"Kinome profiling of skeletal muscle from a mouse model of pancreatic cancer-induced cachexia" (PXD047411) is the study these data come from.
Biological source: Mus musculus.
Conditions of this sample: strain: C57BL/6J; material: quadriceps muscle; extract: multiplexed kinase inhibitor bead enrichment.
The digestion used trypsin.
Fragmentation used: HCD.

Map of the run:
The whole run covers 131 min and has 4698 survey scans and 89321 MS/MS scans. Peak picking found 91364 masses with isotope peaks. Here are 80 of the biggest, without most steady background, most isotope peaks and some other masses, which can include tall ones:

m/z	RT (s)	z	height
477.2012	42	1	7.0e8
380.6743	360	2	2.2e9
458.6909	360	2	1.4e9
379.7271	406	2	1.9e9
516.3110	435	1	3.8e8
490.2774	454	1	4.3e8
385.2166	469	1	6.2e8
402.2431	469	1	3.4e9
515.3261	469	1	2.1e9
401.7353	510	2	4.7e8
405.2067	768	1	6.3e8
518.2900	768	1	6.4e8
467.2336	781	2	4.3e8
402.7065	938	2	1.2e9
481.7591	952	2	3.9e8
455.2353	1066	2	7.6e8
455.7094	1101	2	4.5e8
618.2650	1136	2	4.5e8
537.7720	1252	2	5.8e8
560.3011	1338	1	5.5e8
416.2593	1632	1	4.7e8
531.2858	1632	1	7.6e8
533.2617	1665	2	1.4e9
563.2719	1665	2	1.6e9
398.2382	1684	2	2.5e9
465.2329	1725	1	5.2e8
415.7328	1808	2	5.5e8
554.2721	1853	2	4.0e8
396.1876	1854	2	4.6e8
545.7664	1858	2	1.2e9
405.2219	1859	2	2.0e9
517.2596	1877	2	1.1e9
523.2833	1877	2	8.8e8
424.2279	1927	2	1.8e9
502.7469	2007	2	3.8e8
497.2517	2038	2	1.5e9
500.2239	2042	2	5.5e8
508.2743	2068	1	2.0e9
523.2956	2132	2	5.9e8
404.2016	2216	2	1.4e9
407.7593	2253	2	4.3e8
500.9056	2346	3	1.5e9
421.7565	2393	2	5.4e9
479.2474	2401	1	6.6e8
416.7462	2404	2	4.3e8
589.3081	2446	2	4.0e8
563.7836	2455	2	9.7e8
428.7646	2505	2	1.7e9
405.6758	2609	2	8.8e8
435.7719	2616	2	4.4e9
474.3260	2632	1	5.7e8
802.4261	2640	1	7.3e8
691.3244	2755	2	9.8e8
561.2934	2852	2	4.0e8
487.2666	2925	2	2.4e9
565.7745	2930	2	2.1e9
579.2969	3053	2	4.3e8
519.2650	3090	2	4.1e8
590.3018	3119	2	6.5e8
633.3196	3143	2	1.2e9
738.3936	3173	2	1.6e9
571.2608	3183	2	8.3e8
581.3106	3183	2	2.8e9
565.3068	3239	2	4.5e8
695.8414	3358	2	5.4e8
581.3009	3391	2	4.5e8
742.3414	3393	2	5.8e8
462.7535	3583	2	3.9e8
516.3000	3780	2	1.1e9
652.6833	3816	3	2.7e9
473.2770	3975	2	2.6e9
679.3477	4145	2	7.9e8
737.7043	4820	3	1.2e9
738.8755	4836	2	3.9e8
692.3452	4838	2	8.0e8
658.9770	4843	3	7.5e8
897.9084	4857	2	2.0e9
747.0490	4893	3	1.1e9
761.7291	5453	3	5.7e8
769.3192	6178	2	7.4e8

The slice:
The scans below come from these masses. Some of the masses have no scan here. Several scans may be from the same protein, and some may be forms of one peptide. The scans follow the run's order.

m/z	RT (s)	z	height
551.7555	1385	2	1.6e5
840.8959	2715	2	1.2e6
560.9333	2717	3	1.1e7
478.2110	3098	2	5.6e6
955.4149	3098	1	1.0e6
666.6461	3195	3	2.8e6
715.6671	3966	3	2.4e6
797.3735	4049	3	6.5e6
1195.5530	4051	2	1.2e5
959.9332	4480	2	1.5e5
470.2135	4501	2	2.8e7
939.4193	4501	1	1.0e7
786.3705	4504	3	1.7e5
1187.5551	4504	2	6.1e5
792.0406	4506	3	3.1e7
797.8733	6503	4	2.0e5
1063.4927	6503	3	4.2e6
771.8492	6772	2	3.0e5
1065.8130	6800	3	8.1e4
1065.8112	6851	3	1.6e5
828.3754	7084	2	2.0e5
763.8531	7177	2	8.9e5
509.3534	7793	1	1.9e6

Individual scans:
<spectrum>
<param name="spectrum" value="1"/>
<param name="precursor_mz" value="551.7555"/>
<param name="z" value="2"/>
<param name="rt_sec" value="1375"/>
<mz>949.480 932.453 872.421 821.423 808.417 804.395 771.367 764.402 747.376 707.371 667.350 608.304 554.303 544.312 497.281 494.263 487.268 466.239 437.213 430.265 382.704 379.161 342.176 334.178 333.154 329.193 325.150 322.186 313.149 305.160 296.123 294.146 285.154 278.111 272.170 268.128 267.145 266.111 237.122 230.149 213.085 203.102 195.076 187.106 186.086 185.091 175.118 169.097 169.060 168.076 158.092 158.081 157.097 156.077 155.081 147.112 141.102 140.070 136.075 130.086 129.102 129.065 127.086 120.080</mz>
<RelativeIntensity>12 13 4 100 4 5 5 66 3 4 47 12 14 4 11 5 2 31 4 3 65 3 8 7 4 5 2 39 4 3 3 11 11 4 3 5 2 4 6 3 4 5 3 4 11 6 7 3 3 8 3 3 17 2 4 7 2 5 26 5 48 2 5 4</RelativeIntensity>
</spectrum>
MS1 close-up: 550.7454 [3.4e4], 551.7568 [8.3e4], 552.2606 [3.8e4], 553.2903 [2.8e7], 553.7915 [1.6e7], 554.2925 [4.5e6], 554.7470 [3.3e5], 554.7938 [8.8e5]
Ranked matches:
1) ETTYNSIM[Oxidation]K [highly likely, 90%]
Protein: Actin, alpha skeletal muscle (Acta1, P68134) (or a close relative)
Assignments: 129.102 y1-H2O, 130.086 y1-NH3, 136.075 imm. Y, 147.112 y1, 203.102 a2, 213.085 b2-H2O, 230.149 y2-CH4SO, 294.146 y2, 430.265 y4-CH4SO, 494.263 y4, 608.304 y5, 707.371 y6-CH4SO, 771.367 y6, 808.417 y7-CH4SO, 872.421 y7

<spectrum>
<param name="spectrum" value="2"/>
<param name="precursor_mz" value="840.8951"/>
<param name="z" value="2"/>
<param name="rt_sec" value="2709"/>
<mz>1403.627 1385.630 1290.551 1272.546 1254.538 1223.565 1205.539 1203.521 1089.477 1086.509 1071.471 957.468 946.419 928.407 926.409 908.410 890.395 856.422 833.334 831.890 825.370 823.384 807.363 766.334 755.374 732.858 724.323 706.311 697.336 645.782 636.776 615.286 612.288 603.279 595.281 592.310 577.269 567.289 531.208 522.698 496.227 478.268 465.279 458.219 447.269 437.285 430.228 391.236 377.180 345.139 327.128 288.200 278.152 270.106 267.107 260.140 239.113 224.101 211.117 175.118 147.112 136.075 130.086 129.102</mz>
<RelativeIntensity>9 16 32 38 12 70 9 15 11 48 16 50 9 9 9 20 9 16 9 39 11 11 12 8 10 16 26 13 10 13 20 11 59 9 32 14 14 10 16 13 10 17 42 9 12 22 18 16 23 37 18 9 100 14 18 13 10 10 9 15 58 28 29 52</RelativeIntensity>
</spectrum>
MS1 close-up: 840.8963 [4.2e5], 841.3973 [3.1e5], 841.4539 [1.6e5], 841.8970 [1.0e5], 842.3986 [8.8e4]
Ranked matches:
1) ESAGIHETTYNSIMK [almost certain, 99%]
Protein: Actin, alpha skeletal muscle (Acta1, P68134) (or a close relative)
Assignments: 129.102 y1-H2O, 130.086 y1-NH3, 136.075 imm. Y, 147.112 y1, 239.113 internal HE-CO, 260.140 y2-H2O, 267.107 internal HE, 270.106 b3-H2O, 278.152 y2, 327.128 b4-H2O, 345.139 b4, 391.236 y3, 430.228 a5, 458.219 b5, 478.268 y4, 567.289 a6, 577.269 b6-H2O, 592.310 y5, 595.281 b6, 603.279 y10-H2O 2+, 612.288 y10 2+, 636.776 b12-H2O 2+, 645.782 b12 2+, 697.336 y12 2+, 706.311 b7-H2O, 724.323 b7, 732.858 y13 2+, 755.374 y6, 807.363 b8-H2O, 825.370 b8, 831.890 parent-H2O 2+, 856.422 y7, 908.410 b9-H2O, 926.409 b9, 957.468 y8, 1071.471 b10-H2O, 1086.509 y9, 1089.477 b10, 1203.521 b11, 1223.565 y10, 1272.546 b12-H2O, 1290.551 b12, 1385.630 b13-H2O, 1403.627 b13

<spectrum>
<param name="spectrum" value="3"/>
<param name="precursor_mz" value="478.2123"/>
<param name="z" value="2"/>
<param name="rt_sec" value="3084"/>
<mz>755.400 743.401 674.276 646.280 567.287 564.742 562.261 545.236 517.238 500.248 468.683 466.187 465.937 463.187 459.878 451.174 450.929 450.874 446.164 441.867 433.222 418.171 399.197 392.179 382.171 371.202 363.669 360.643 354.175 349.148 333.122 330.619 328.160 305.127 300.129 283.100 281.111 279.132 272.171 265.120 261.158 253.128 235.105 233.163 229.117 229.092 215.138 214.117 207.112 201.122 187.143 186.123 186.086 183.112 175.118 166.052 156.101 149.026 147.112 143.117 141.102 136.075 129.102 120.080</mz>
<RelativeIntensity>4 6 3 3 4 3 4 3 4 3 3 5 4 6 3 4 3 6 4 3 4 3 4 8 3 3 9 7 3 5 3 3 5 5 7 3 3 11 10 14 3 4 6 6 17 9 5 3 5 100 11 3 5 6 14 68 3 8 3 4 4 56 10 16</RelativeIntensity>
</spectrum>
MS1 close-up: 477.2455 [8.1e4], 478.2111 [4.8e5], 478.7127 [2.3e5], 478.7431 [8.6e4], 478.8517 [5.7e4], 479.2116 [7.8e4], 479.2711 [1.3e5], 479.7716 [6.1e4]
Ranked matches:
1) DLYANNVM[Oxidation] [highly likely, 95%]
Protein: Actin, alpha skeletal muscle (Acta1, P68134)
Assignments: 136.075 imm. Y, 166.052 y1, 186.086 internal AN, 186.123 internal NV-CO, 201.122 a2, 214.117 internal NV, 229.092 internal NN, 229.117 b2, 265.120 y2, 300.129 internal ANN, 328.160 internal NNV, 392.179 b3, 399.197 internal ANNV, 500.248 y5-CH4SO, 674.276 b6-NH3

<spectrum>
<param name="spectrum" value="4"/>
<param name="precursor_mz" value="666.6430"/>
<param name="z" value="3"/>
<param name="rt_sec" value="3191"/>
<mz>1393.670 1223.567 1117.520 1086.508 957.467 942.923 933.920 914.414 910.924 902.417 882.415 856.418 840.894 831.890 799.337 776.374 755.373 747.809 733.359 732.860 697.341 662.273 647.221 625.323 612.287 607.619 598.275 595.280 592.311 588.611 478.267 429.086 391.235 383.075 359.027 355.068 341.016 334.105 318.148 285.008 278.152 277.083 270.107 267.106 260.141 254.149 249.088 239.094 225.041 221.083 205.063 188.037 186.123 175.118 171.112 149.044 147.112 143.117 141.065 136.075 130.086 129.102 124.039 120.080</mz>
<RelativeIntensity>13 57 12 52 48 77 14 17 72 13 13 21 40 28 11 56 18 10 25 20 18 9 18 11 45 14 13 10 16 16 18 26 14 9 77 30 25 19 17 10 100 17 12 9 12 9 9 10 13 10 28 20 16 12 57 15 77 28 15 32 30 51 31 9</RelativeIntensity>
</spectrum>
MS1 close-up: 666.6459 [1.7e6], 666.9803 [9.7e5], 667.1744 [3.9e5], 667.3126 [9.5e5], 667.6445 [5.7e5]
Relative to scan 2, this peptide measures about 317.13 Da heavier. Shared peaks include scan 2's y6, y7, y8, y9, y10, y10 2+, y12 2+ and y13 2+. Shifted by that mass: scan 2's b4 to 662.273 (b7 here).
Ranked matches:
1) IGM[Oxidation]ESAGIHETTYNSIMK [almost certain, 99%]
Protein: Actin, alpha skeletal muscle (Acta1, P68134) (or a close relative)
Assignments: 129.102 y1-H2O, 130.086 y1-NH3, 136.075 imm. Y, 143.117 a2, 147.112 y1, 171.112 b2, 205.063 internal GM[Oxidation], 249.088 internal M[Oxidation]E-CO, 254.149 b3-CH4SO, 260.141 y2-H2O, 267.106 internal HE, 277.083 internal M[Oxidation]E, 278.152 y2, 318.148 b3, 334.105 internal GM[Oxidation]E, 391.235 y3, 478.267 y4, 592.311 y5, 612.287 y10 2+, 662.273 b7, 697.341 y12 2+, 732.860 y13 2+, 733.359 y13 2+ isotope, 755.373 y6, 776.374 y14 2+, 831.890 y15-H2O 2+, 840.894 y15 2+, 856.418 y7, 882.415 y16-CH4SO 2+, 910.924 y17-CH4SO 2+, 914.414 y16 2+, 933.920 y17-H2O 2+, 942.923 y17 2+, 957.467 y8, 1086.508 y9, 1223.567 y10, 1393.670 y12

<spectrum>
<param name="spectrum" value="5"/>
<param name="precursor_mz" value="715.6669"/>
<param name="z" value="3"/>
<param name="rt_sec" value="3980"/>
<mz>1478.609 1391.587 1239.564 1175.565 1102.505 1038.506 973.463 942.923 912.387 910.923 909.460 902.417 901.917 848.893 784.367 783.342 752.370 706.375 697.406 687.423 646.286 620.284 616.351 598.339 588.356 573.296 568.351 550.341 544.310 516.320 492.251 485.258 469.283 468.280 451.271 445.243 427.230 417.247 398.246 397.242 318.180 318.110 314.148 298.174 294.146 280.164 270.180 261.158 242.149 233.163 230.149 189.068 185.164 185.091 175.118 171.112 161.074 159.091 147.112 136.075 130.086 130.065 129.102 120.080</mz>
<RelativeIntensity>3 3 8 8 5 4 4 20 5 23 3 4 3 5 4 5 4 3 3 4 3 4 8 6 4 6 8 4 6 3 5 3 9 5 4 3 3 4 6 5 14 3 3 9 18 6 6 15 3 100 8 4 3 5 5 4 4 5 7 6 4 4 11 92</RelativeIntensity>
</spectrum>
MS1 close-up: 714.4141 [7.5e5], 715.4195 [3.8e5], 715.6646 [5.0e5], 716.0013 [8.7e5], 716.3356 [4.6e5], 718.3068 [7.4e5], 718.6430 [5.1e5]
Against scan 4, the neutral mass is about 147.07 Da heavier. Shared peaks include scan 4's y1 and y17 2+. Moved by the same mass: that scan's b2 to 318.180 (b3 here).
Ranked matches:
1) FIGMESAGIHETTYNSIM[Oxidation]K [almost certain, 99%]
Protein: Actin, alpha skeletal muscle (Acta1, P68134) (or a close relative)
Assignments: 120.080 imm. F, 129.102 y1-H2O, 130.086 y1-NH3, 136.075 imm. Y, 147.112 y1, 161.074 internal GM-CO, 171.112 internal IG, 189.068 internal GM, 230.149 y2-CH4SO, 233.163 a2, 242.149 internal AGI, 261.158 b2, 294.146 y2, 318.110 internal GME, 318.180 b3, 544.310 y5-CH4SO, 620.284 y10 2+, 752.370 y14-CH4SO 2+, 784.367 y14 2+, 848.893 y15 2+, 909.460 y8-CH4SO, 910.923 y17-CH4SO 2+, 942.923 y17 2+, 973.463 y8, 1038.506 y9-CH4SO, 1102.505 y9, 1175.565 y10-CH4SO, 1239.564 y10

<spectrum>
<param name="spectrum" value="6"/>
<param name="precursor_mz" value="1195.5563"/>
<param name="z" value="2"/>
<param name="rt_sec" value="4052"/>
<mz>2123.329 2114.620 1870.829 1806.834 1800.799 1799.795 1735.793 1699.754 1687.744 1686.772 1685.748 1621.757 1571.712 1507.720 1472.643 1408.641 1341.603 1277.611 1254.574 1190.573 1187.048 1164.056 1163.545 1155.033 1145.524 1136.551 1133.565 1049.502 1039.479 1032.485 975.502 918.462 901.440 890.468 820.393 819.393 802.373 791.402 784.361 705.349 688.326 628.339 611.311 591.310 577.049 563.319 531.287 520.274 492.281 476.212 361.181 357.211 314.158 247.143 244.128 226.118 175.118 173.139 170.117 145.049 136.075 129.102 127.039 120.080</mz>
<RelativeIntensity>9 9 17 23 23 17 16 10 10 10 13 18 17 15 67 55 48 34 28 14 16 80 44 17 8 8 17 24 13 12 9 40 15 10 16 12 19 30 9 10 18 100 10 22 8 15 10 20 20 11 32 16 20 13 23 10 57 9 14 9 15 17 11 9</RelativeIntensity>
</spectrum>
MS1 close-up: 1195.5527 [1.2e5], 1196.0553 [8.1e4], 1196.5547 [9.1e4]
Ranked matches:
1) KDLYANNVMSGGTTM[Oxidation]YPGIADR [almost certain, 99%]
Protein: Actin, alpha skeletal muscle (Acta1, P68134)
Assignments: 136.075 imm. Y, 175.118 y1, 226.118 b2-H2O, 244.128 b2, 357.211 b3, 361.181 y3, 492.281 a4, 520.274 b4, 531.287 y5, 563.319 a5, 591.310 b5, 611.311 y6-NH3, 628.339 y6, 688.326 b6-NH3, 705.349 b6, 791.402 y7, 802.373 b7-NH3, 819.393 b7, 890.468 a8, 901.440 b8-NH3, 918.462 b8, 1032.485 b9-NH3, 1039.479 y9, 1049.502 b9, 1187.048 parent-NH3 2+, 1190.573 y12-CH4SO, 1254.574 y12, 1277.611 y13-CH4SO, 1341.603 y13, 1408.641 y14-CH4SO, 1472.643 y14, 1507.720 y15-CH4SO, 1571.712 y15, 1621.757 y16-CH4SO, 1685.748 y16, 1735.793 y17-CH4SO, 1799.795 y17, 1800.799 y17 isotope, 1806.834 y18-CH4SO, 1870.829 y18

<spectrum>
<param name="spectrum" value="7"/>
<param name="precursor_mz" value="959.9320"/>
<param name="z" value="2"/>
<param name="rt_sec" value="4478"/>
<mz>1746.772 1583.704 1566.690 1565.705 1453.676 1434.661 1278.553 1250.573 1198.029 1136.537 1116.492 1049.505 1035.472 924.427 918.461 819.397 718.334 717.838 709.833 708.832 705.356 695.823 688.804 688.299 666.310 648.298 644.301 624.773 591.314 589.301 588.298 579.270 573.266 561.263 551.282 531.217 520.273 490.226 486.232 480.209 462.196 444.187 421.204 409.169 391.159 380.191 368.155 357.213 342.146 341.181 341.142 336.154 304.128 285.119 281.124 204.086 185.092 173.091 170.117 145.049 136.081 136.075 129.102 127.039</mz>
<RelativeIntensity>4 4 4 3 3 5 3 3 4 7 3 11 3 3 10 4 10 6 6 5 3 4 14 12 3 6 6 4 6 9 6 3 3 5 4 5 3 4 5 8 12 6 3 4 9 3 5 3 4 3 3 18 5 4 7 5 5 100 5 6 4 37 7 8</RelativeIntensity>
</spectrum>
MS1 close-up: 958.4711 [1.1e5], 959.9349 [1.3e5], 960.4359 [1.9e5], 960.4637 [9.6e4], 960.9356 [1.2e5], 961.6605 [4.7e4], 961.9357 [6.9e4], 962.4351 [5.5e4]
Relative to scan 6, this peptide measures about 471.25 Da lighter. Recurring here: scan 6's b3, b4, b5, b6, b7, b8 and b9.
Ranked matches:
1) KDLYANNVMSGGTTMYPG [almost certain, 99%]
Protein: Actin, alpha skeletal muscle (Acta1, P68134)
Assignments: 136.075 imm. Y, 173.091 y2, 336.154 y3, 357.213 b3, 520.273 b4, 591.314 b5, 705.356 b6, 717.838 b14-H2O 2+, 718.334 b14-NH3 2+, 819.397 b7, 918.461 b8, 1049.505 b9, 1136.537 b10, 1250.573 b12, 1434.661 b14-H2O, 1565.705 b15-H2O, 1566.690 b15-NH3, 1583.704 b15, 1746.772 b16

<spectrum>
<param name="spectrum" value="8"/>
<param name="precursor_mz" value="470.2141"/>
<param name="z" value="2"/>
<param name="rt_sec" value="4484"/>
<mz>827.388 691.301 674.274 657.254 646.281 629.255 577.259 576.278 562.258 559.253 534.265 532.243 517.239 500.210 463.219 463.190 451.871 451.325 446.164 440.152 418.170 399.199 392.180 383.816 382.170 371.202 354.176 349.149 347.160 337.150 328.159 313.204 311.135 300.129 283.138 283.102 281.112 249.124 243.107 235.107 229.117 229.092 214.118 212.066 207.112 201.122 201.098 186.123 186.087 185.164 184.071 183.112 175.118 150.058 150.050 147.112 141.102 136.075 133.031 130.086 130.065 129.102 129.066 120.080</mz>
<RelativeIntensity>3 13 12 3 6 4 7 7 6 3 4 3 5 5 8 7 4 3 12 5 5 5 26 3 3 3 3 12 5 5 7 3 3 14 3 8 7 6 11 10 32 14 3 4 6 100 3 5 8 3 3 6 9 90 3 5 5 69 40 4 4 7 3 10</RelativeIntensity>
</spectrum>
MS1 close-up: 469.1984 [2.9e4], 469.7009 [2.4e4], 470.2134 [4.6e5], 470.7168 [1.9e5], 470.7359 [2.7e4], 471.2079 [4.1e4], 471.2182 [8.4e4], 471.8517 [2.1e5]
Against scan 3, the neutral mass is about 16.00 Da lighter. Recurring here: that scan's b2 and b3. Moved by the same mass: scan 3's y1 to 150.058, y2 to 249.124.
Ranked matches:
1) DLYANNVM [almost certain, 99%]
Protein: Actin, alpha skeletal muscle (Acta1, P68134)
Assignments: 136.075 imm. Y, 150.058 y1, 186.087 internal AN, 186.123 internal NV-CO, 201.098 internal NN-CO, 201.122 a2, 207.112 internal YA-CO, 214.118 internal NV, 229.092 internal NN, 229.117 b2, 235.107 internal YA, 249.124 y2, 300.129 internal ANN, 328.159 internal NNV, 349.149 internal YAN, 392.180 b3, 399.199 internal ANNV, 463.190 internal YANN, 463.219 b4, 559.253 b5-H2O, 577.259 b5, 674.274 b6-NH3, 691.301 b6

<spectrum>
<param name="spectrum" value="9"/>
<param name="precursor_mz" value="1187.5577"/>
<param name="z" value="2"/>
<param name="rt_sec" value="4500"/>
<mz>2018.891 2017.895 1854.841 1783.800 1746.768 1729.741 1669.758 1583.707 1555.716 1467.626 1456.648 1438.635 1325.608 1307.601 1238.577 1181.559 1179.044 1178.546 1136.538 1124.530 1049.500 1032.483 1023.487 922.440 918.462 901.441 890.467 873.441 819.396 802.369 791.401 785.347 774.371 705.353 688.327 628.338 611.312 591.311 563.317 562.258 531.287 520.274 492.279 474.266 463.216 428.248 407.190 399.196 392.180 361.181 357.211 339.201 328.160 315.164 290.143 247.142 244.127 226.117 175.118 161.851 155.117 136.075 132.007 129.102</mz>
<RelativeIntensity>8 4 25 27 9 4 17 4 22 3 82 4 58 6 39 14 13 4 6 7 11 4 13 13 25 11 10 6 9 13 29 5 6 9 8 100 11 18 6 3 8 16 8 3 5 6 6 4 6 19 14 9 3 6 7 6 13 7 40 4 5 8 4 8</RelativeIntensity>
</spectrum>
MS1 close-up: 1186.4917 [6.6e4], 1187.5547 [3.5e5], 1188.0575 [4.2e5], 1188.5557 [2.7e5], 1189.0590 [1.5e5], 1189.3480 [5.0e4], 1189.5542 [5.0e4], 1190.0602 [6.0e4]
Compared with scan 6, this peptide measures about 16.00 Da lighter. The peaks in common include that scan's b7, b8, b9, y1, y3, y5, y6 and y7. Moved by the same mass: that scan's y9 to 1023.487, y12 to 1238.577, y13 to 1325.608, y14 to 1456.648, y15 to 1555.716.
Ranked matches:
1) KDLYANNVMSGGTTMYPGIADR [almost certain, 99%]
Protein: Actin, alpha skeletal muscle (Acta1, P68134)
Assignments: 136.075 imm. Y, 175.118 y1, 226.117 b2-H2O, 244.127 b2, 290.143 y2, 328.160 internal NNV, 339.201 b3-H2O, 357.211 b3, 361.181 y3, 392.180 internal DLY, 399.196 internal ANNV, 463.216 internal DLYA, 474.266 y4, 492.279 a4, 520.274 b4, 531.287 y5, 563.317 a5, 591.311 b5, 611.312 y6-NH3, 628.338 y6, 688.327 b6-NH3, 705.353 b6, 774.371 y7-NH3, 791.401 y7, 802.369 b7-NH3, 819.396 b7, 890.467 a8, 901.441 b8-NH3, 918.462 b8, 922.440 y8, 1023.487 y9, 1032.483 b9-NH3, 1049.500 b9, 1124.530 y10, 1136.538 b10, 1178.546 parent-H2O 2+, 1179.044 parent-NH3 2+, 1181.559 y11, 1238.577 y12, 1307.601 y13-H2O, 1325.608 y13, 1438.635 y14-H2O, 1456.648 y14, 1555.716 y15, 1583.707 b15, 1669.758 y16, 1729.741 b16-NH3, 1746.768 b16, 1783.800 y17, 1854.841 y18, 2017.895 y19, 2018.891 y19 isotope

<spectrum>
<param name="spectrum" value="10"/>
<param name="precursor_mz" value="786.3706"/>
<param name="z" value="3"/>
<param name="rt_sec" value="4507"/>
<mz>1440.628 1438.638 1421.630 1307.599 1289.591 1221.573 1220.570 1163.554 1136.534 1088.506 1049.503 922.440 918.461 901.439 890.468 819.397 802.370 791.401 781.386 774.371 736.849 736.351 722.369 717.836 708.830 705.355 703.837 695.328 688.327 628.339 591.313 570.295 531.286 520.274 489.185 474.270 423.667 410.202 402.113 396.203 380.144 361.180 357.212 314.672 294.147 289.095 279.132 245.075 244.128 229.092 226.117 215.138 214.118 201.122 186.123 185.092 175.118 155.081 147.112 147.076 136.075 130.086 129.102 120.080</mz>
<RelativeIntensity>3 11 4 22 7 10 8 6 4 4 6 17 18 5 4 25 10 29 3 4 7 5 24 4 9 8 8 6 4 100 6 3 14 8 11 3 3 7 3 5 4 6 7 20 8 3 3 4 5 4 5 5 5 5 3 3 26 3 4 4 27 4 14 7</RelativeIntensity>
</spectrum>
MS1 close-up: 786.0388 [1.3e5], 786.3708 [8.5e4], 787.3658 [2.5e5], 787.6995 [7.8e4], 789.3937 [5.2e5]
Ranked matches: no peptide assigned

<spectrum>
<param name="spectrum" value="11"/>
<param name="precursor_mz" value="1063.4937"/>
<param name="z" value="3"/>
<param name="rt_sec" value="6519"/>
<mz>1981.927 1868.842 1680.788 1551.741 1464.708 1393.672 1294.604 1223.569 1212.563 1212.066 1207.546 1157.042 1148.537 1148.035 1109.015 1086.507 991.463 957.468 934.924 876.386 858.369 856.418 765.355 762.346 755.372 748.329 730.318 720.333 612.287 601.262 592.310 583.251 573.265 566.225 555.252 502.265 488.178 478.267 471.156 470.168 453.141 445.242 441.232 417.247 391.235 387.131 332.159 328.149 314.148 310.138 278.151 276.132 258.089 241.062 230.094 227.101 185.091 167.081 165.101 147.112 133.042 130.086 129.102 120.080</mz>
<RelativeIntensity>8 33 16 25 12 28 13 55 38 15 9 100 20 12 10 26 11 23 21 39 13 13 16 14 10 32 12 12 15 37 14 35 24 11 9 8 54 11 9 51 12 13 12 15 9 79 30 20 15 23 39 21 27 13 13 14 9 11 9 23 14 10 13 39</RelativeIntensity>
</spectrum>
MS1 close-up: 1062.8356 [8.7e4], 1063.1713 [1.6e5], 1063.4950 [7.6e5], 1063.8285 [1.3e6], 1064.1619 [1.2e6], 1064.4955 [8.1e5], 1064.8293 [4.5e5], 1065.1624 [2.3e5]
Relative to scan 2, the neutral mass is about 1507.68 Da heavier. Recurring here: that scan's y4, y5, y6, y7, y8, y9, y10 and y10 2+.
Ranked matches:
1) C[Carbamidomethyl]PETLFQPSFIGMESAGIHETTYNSIMK [almost certain, 99%]
Protein: Actin, alpha skeletal muscle (Acta1, P68134) (or a close relative)
Assignments: 120.080 imm. F, 129.102 y1-H2O, 130.086 y1-NH3, 133.042 a1, 147.112 y1, 167.081 internal PS-H2O, 185.091 internal PS, 227.101 internal PE, 230.094 a2, 258.089 b2, 276.132 internal FQ, 278.151 y2, 310.138 internal PET-H2O, 314.148 internal PSF-H2O, 328.149 internal PET, 332.159 internal PSF, 387.131 b3, 391.235 y3, 441.232 internal PETL, 445.242 internal PSFI, 470.168 b4-H2O, 478.267 y4, 488.178 b4, 502.265 internal PSFIG, 573.265 a5, 583.251 b5-H2O, 592.310 y5, 601.262 b5, 612.287 y10 2+, 720.333 a6, 730.318 b6-H2O, 748.329 b6, 755.372 y6, 856.418 y7, 858.369 b7-H2O, 876.386 b7, 934.924 y17 2+, 957.468 y8, 991.463 y18 2+, 1086.507 y9, 1148.035 y21-H2O 2+, 1148.537 y21-NH3 2+, 1157.042 y21 2+, 1207.546 b10, 1212.066 y22-H2O 2+, 1212.563 y22-NH3 2+, 1223.569 y10, 1294.604 y23 2+, 1393.672 y12, 1464.708 y13, 1551.741 y14, 1680.788 y15, 1868.842 y17, 1981.927 y18

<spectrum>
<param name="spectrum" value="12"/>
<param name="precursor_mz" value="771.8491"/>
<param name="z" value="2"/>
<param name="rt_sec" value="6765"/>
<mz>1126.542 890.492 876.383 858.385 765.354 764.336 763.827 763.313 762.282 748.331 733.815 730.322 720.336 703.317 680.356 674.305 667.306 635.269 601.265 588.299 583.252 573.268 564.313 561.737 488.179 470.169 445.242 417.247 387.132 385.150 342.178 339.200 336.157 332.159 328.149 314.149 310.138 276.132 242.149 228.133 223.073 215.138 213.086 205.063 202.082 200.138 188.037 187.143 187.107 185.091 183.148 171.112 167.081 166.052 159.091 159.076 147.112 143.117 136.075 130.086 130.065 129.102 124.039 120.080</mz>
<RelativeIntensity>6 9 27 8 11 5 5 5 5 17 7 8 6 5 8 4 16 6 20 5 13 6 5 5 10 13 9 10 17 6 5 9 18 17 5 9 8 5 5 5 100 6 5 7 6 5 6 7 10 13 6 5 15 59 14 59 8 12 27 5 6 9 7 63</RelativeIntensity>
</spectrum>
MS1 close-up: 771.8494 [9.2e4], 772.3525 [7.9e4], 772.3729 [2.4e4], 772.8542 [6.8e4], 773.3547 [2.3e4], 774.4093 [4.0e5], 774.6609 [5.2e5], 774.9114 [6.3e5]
Against scan 11, the neutral mass is about 1645.78 Da lighter. Recurring here: scan 11's b3, b4, b5, b6 and b7. Shifted by that mass: scan 11's y17 to 223.073 (y2 here), y18 to 336.157 (y3 here).
Ranked matches:
1) C[Carbamidomethyl]PETLFQPSFIGM[Oxidation] [almost certain, 99%]
Protein: Actin, alpha skeletal muscle (Acta1, P68134) (or a close relative)
Assignments: 120.080 imm. F, 143.117 internal IG-CO, 159.076 y2-CH4SO, 166.052 y1, 167.081 internal PS-H2O, 171.112 internal IG, 185.091 internal PS, 187.143 internal TL-CO, 205.063 y2-H2O, 215.138 internal TL, 223.073 y2, 276.132 internal FQ, 310.138 internal PET-H2O, 314.149 internal PSF-H2O, 328.149 internal PET, 332.159 internal PSF, 336.157 y3, 387.132 b3, 445.242 internal PSFI, 470.169 b4-H2O, 488.179 b4, 573.268 a5, 583.252 b5-H2O, 588.299 internal PETLF, 601.265 b5, 667.306 y6, 720.336 a6, 730.322 b6-H2O, 748.331 b6, 858.385 b7-H2O, 876.383 b7

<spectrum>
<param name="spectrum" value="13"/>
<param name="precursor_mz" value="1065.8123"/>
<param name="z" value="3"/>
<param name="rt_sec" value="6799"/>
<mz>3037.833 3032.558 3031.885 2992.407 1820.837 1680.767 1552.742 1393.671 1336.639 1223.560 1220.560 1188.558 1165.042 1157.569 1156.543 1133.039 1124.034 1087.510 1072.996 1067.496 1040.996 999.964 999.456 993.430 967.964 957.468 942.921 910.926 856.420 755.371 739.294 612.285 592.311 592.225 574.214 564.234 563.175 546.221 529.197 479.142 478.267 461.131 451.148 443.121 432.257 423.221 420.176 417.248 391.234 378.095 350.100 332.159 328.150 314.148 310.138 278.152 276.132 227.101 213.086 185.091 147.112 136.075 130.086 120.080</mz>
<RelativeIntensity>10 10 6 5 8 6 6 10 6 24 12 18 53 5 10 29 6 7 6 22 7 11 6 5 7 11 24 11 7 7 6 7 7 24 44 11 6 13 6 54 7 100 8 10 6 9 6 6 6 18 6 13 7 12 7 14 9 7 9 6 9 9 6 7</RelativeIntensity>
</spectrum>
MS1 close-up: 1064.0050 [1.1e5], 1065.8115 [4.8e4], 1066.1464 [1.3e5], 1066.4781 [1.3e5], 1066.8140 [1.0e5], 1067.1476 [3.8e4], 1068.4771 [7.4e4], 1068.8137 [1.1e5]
Against scan 11, this peptide measures about 6.96 Da heavier. Shared peaks include scan 11's y5, y6, y7, y8, y10, y10 2+, y12 and y15.
Ranked matches:
1) C[Trioxidation]PETLFQPSFIGM[Oxidation]ESAGIHETTYNSIMK [highly likely, 85%]
2) another sequence or form [less likely, 15%]
Protein: Actin, alpha skeletal muscle (Acta1, P68134) (or a close relative)
Assignments: 120.080 imm. F, 130.086 y1-NH3, 136.075 imm. Y, 147.112 y1, 185.091 internal PS, 227.101 internal PE, 276.132 internal FQ, 278.152 y2, 310.138 internal PET-H2O, 314.148 internal PSF-H2O, 328.150 internal PET, 332.159 internal PSF, 350.100 a3, 378.095 b3, 391.234 y3, 451.148 a4, 461.131 b4-H2O, 478.267 y4, 479.142 b4, 564.234 a5, 574.214 b5-H2O, 592.225 b5, 592.311 y5, 612.285 y10 2+, 739.294 b6, 755.371 y6, 856.420 y7, 910.926 y17-CH4SO 2+, 942.921 y17 2+, 957.468 y8, 999.456 y18 2+, 999.964 y18 2+ isotope, 1040.996 y19-CH4SO 2+, 1072.996 y19 2+, 1133.039 y21-CH4SO 2+, 1165.042 y21 2+, 1220.560 y22-NH3 2+, 1223.560 y10, 1336.639 y11, 1393.671 y12, 1680.767 y15, 1820.837 y17-CH4SO

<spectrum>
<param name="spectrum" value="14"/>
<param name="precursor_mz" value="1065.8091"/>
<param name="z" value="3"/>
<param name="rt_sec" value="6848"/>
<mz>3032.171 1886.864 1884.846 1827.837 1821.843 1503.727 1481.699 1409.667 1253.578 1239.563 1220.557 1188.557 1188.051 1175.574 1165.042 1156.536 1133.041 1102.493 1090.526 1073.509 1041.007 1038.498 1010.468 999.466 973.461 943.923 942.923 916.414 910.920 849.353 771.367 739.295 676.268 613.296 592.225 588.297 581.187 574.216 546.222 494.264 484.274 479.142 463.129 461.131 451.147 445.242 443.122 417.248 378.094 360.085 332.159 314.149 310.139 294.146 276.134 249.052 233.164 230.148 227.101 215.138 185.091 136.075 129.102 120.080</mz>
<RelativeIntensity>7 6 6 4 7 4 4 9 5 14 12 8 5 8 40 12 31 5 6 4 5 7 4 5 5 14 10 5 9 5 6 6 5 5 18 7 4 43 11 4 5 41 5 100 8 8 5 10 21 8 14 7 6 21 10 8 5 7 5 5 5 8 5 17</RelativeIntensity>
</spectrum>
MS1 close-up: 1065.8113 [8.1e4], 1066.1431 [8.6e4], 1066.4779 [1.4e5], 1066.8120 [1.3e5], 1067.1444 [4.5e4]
The same precursor as scan 13. A modification may sit on another residue here, which would move the fragments between the two sites. Recurring here: scan 13's b3, b4, b5, b6, y17 2+, y18 2+ and y21 2+.
Ranked matches:
1) C[Trioxidation]PETLFQPSFIGMESAGIHETTYNSIM[Oxidation]K [highly likely, 85%]
2) another sequence or form [less likely, 15%]
Protein: Actin, alpha skeletal muscle (Acta1, P68134) (or a close relative)
Assignments: 120.080 imm. F, 129.102 y1-H2O, 136.075 imm. Y, 185.091 internal PS, 215.138 internal TL, 227.101 internal PE, 230.148 y2-CH4SO, 249.052 b2, 276.134 y2-H2O, 294.146 y2, 314.149 internal PSF-H2O, 332.159 internal PSF, 360.085 b3-H2O, 378.094 b3, 445.242 internal PSFI, 451.147 a4, 461.131 b4-H2O, 479.142 b4, 494.264 y4, 574.216 b5-H2O, 588.297 internal PETLF, 592.225 b5, 739.295 b6, 771.367 y6, 910.920 y17-CH4SO 2+, 942.923 y17 2+, 973.461 y8, 999.466 y18 2+, 1102.493 y9, 1133.041 y21-CH4SO 2+, 1156.536 y21-NH3 2+, 1165.042 y21 2+, 1220.557 y22-NH3 2+, 1239.563 y10, 1409.667 y12, 1827.837 y16, 1884.846 y17

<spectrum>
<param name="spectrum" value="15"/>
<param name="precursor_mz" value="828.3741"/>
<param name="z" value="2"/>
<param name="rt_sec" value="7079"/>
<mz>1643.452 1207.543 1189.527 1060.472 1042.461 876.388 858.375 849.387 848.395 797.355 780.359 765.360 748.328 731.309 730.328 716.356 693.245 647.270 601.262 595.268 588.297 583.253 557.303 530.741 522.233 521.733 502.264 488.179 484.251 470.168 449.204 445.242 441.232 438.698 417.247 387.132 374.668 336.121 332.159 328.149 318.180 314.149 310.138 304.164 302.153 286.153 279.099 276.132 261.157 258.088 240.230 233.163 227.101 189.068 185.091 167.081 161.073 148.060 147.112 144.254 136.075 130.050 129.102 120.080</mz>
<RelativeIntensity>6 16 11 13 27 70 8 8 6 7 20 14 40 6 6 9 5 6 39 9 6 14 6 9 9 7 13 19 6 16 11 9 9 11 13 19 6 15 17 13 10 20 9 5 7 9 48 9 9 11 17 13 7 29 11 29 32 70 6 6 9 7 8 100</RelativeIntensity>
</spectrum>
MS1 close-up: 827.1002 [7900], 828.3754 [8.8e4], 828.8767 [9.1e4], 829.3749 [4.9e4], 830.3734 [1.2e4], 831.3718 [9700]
Compared with scan 11, this peptide measures about 1532.73 Da lighter. Recurring here: scan 11's b2, b3, b4, b5, b6, b7 and b10. Shifted by that mass: scan 11's y15 to 148.060 (y1 here), y17 to 336.121 (y3 here), y18 to 449.204 (y4 here).
Ranked matches:
1) C[Carbamidomethyl]PETLFQPSFIGME [almost certain, 99%]
Protein: Actin, alpha skeletal muscle (Acta1, P68134) (or a close relative)
Assignments: 120.080 imm. F, 130.050 y1-H2O, 148.060 y1, 161.073 internal GM-CO, 167.081 internal PS-H2O, 185.091 internal PS, 189.068 internal GM, 227.101 internal PE, 233.163 internal LF-CO, 258.088 b2, 261.157 internal LF, 276.132 internal FQ, 279.099 y2, 302.153 internal IGM, 310.138 internal PET-H2O, 314.149 internal PSF-H2O, 318.180 internal FIG, 328.149 internal PET, 332.159 internal PSF, 336.121 y3, 387.132 b3, 441.232 internal PETL, 445.242 internal PSFI, 449.204 y4, 470.168 b4-H2O, 488.179 b4, 502.264 internal PSFIG, 583.253 b5-H2O, 588.297 internal PETLF, 601.262 b5, 716.356 internal PETLFQ, 748.328 b6, 780.359 y7, 848.395 a7, 858.375 b7-H2O, 876.388 b7, 1042.461 b9-H2O, 1060.472 b9, 1189.527 b10-H2O, 1207.543 b10

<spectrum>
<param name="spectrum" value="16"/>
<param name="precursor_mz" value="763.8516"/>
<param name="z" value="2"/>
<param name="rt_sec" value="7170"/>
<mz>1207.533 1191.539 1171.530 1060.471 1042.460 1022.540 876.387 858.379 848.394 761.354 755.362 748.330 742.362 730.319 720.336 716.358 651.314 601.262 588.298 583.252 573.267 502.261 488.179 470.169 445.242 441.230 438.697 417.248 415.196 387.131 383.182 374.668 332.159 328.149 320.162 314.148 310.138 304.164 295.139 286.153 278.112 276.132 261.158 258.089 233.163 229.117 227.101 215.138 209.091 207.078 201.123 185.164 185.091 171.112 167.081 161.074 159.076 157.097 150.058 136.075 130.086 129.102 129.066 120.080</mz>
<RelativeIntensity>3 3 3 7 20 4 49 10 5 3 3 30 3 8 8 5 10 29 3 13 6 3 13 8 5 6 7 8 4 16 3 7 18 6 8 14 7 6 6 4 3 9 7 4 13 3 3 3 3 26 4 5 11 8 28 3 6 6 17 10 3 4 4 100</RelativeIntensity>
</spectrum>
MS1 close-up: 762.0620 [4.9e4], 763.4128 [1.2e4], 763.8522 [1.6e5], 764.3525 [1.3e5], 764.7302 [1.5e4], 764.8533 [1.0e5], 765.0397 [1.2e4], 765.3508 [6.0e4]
Against scan 12, the neutral mass is about 16.00 Da lighter. The peaks in common include that scan's b3, b4, b5, b6 and b7. Shifted by that mass: scan 12's y1 to 150.058, y2 to 207.078, y3 to 320.162, y6 to 651.314.
Ranked matches:
1) C[Carbamidomethyl]PETLFQPSFIGM [almost certain, 99%]
Protein: Actin, alpha skeletal muscle (Acta1, P68134) (or a close relative)
Assignments: 120.080 imm. F, 150.058 y1, 157.097 internal PS-CO, 167.081 internal PS-H2O, 171.112 internal IG, 185.091 internal PS, 207.078 y2, 209.091 internal PE-H2O, 215.138 internal TL, 227.101 internal PE, 233.163 internal LF-CO, 258.089 b2, 261.158 internal LF, 276.132 internal FQ, 310.138 internal PET-H2O, 314.148 internal PSF-H2O, 320.162 y3, 328.149 internal PET, 332.159 internal PSF, 387.131 b3, 441.230 internal PETL, 445.242 internal PSFI, 470.169 b4-H2O, 488.179 b4, 502.261 internal PSFIG, 573.267 a5, 583.252 b5-H2O, 588.298 internal PETLF, 601.262 b5, 651.314 y6, 716.358 internal PETLFQ, 720.336 a6, 730.319 b6-H2O, 748.330 b6, 761.354 y7-H2O, 848.394 a7, 858.379 b7-H2O, 876.387 b7, 1042.460 b9-H2O, 1060.471 b9, 1207.533 b10

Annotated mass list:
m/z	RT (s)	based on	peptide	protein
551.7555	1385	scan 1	ETTYNSIM[Oxidation]K	Acta1 (or a close relative)
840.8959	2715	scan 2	ESAGIHETTYNSIMK	Acta1 (or a close relative)
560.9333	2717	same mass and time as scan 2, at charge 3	ESAGIHETTYNSIMK	Acta1 (or a close relative)
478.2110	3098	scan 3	DLYANNVM[Oxidation]	Acta1
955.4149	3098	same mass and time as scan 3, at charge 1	DLYANNVM[Oxidation]	Acta1
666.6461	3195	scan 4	IGM[Oxidation]ESAGIHETTYNSIMK	Acta1 (or a close relative)
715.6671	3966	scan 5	FIGMESAGIHETTYNSIM[Oxidation]K	Acta1 (or a close relative)
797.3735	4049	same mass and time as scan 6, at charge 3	KDLYANNVMSGGTTM[Oxidation]YPGIADR	Acta1
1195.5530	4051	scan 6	KDLYANNVMSGGTTM[Oxidation]YPGIADR	Acta1
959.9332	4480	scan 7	KDLYANNVMSGGTTMYPG	Acta1
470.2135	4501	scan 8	DLYANNVM	Acta1
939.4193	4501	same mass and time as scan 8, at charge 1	DLYANNVM	Acta1
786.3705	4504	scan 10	unknown	-
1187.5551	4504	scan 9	KDLYANNVMSGGTTMYPGIADR	Acta1
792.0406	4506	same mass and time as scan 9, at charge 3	KDLYANNVMSGGTTMYPGIADR	Acta1
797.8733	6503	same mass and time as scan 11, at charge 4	C[Carbamidomethyl]PETLFQPSFIGMESAGIHETTYNSIMK	Acta1 (or a close relative)
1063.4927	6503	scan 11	C[Carbamidomethyl]PETLFQPSFIGMESAGIHETTYNSIMK	Acta1 (or a close relative)
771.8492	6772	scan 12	C[Carbamidomethyl]PETLFQPSFIGM[Oxidation]	Acta1 (or a close relative)
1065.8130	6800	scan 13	C[Trioxidation]PETLFQPSFIGM[Oxidation]ESAGIHETTYNSIMK	Acta1 (or a close relative)
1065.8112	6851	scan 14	C[Trioxidation]PETLFQPSFIGMESAGIHETTYNSIM[Oxidation]K	Acta1 (or a close relative)
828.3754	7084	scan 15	C[Carbamidomethyl]PETLFQPSFIGME	Acta1 (or a close relative)
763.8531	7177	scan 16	C[Carbamidomethyl]PETLFQPSFIGM	Acta1 (or a close relative)
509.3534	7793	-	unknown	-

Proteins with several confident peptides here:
- Scans 1, 2, 3, 4, 5, 6, 7, 8, 9, 11, 12, 13, 14, 15 and 16: 10 peptides of Actin, alpha skeletal muscle (Acta1, P68134). These scans cover residues 259-286 and 293-314 of its 377 residues. 7 of the peptides could also come from a close relative.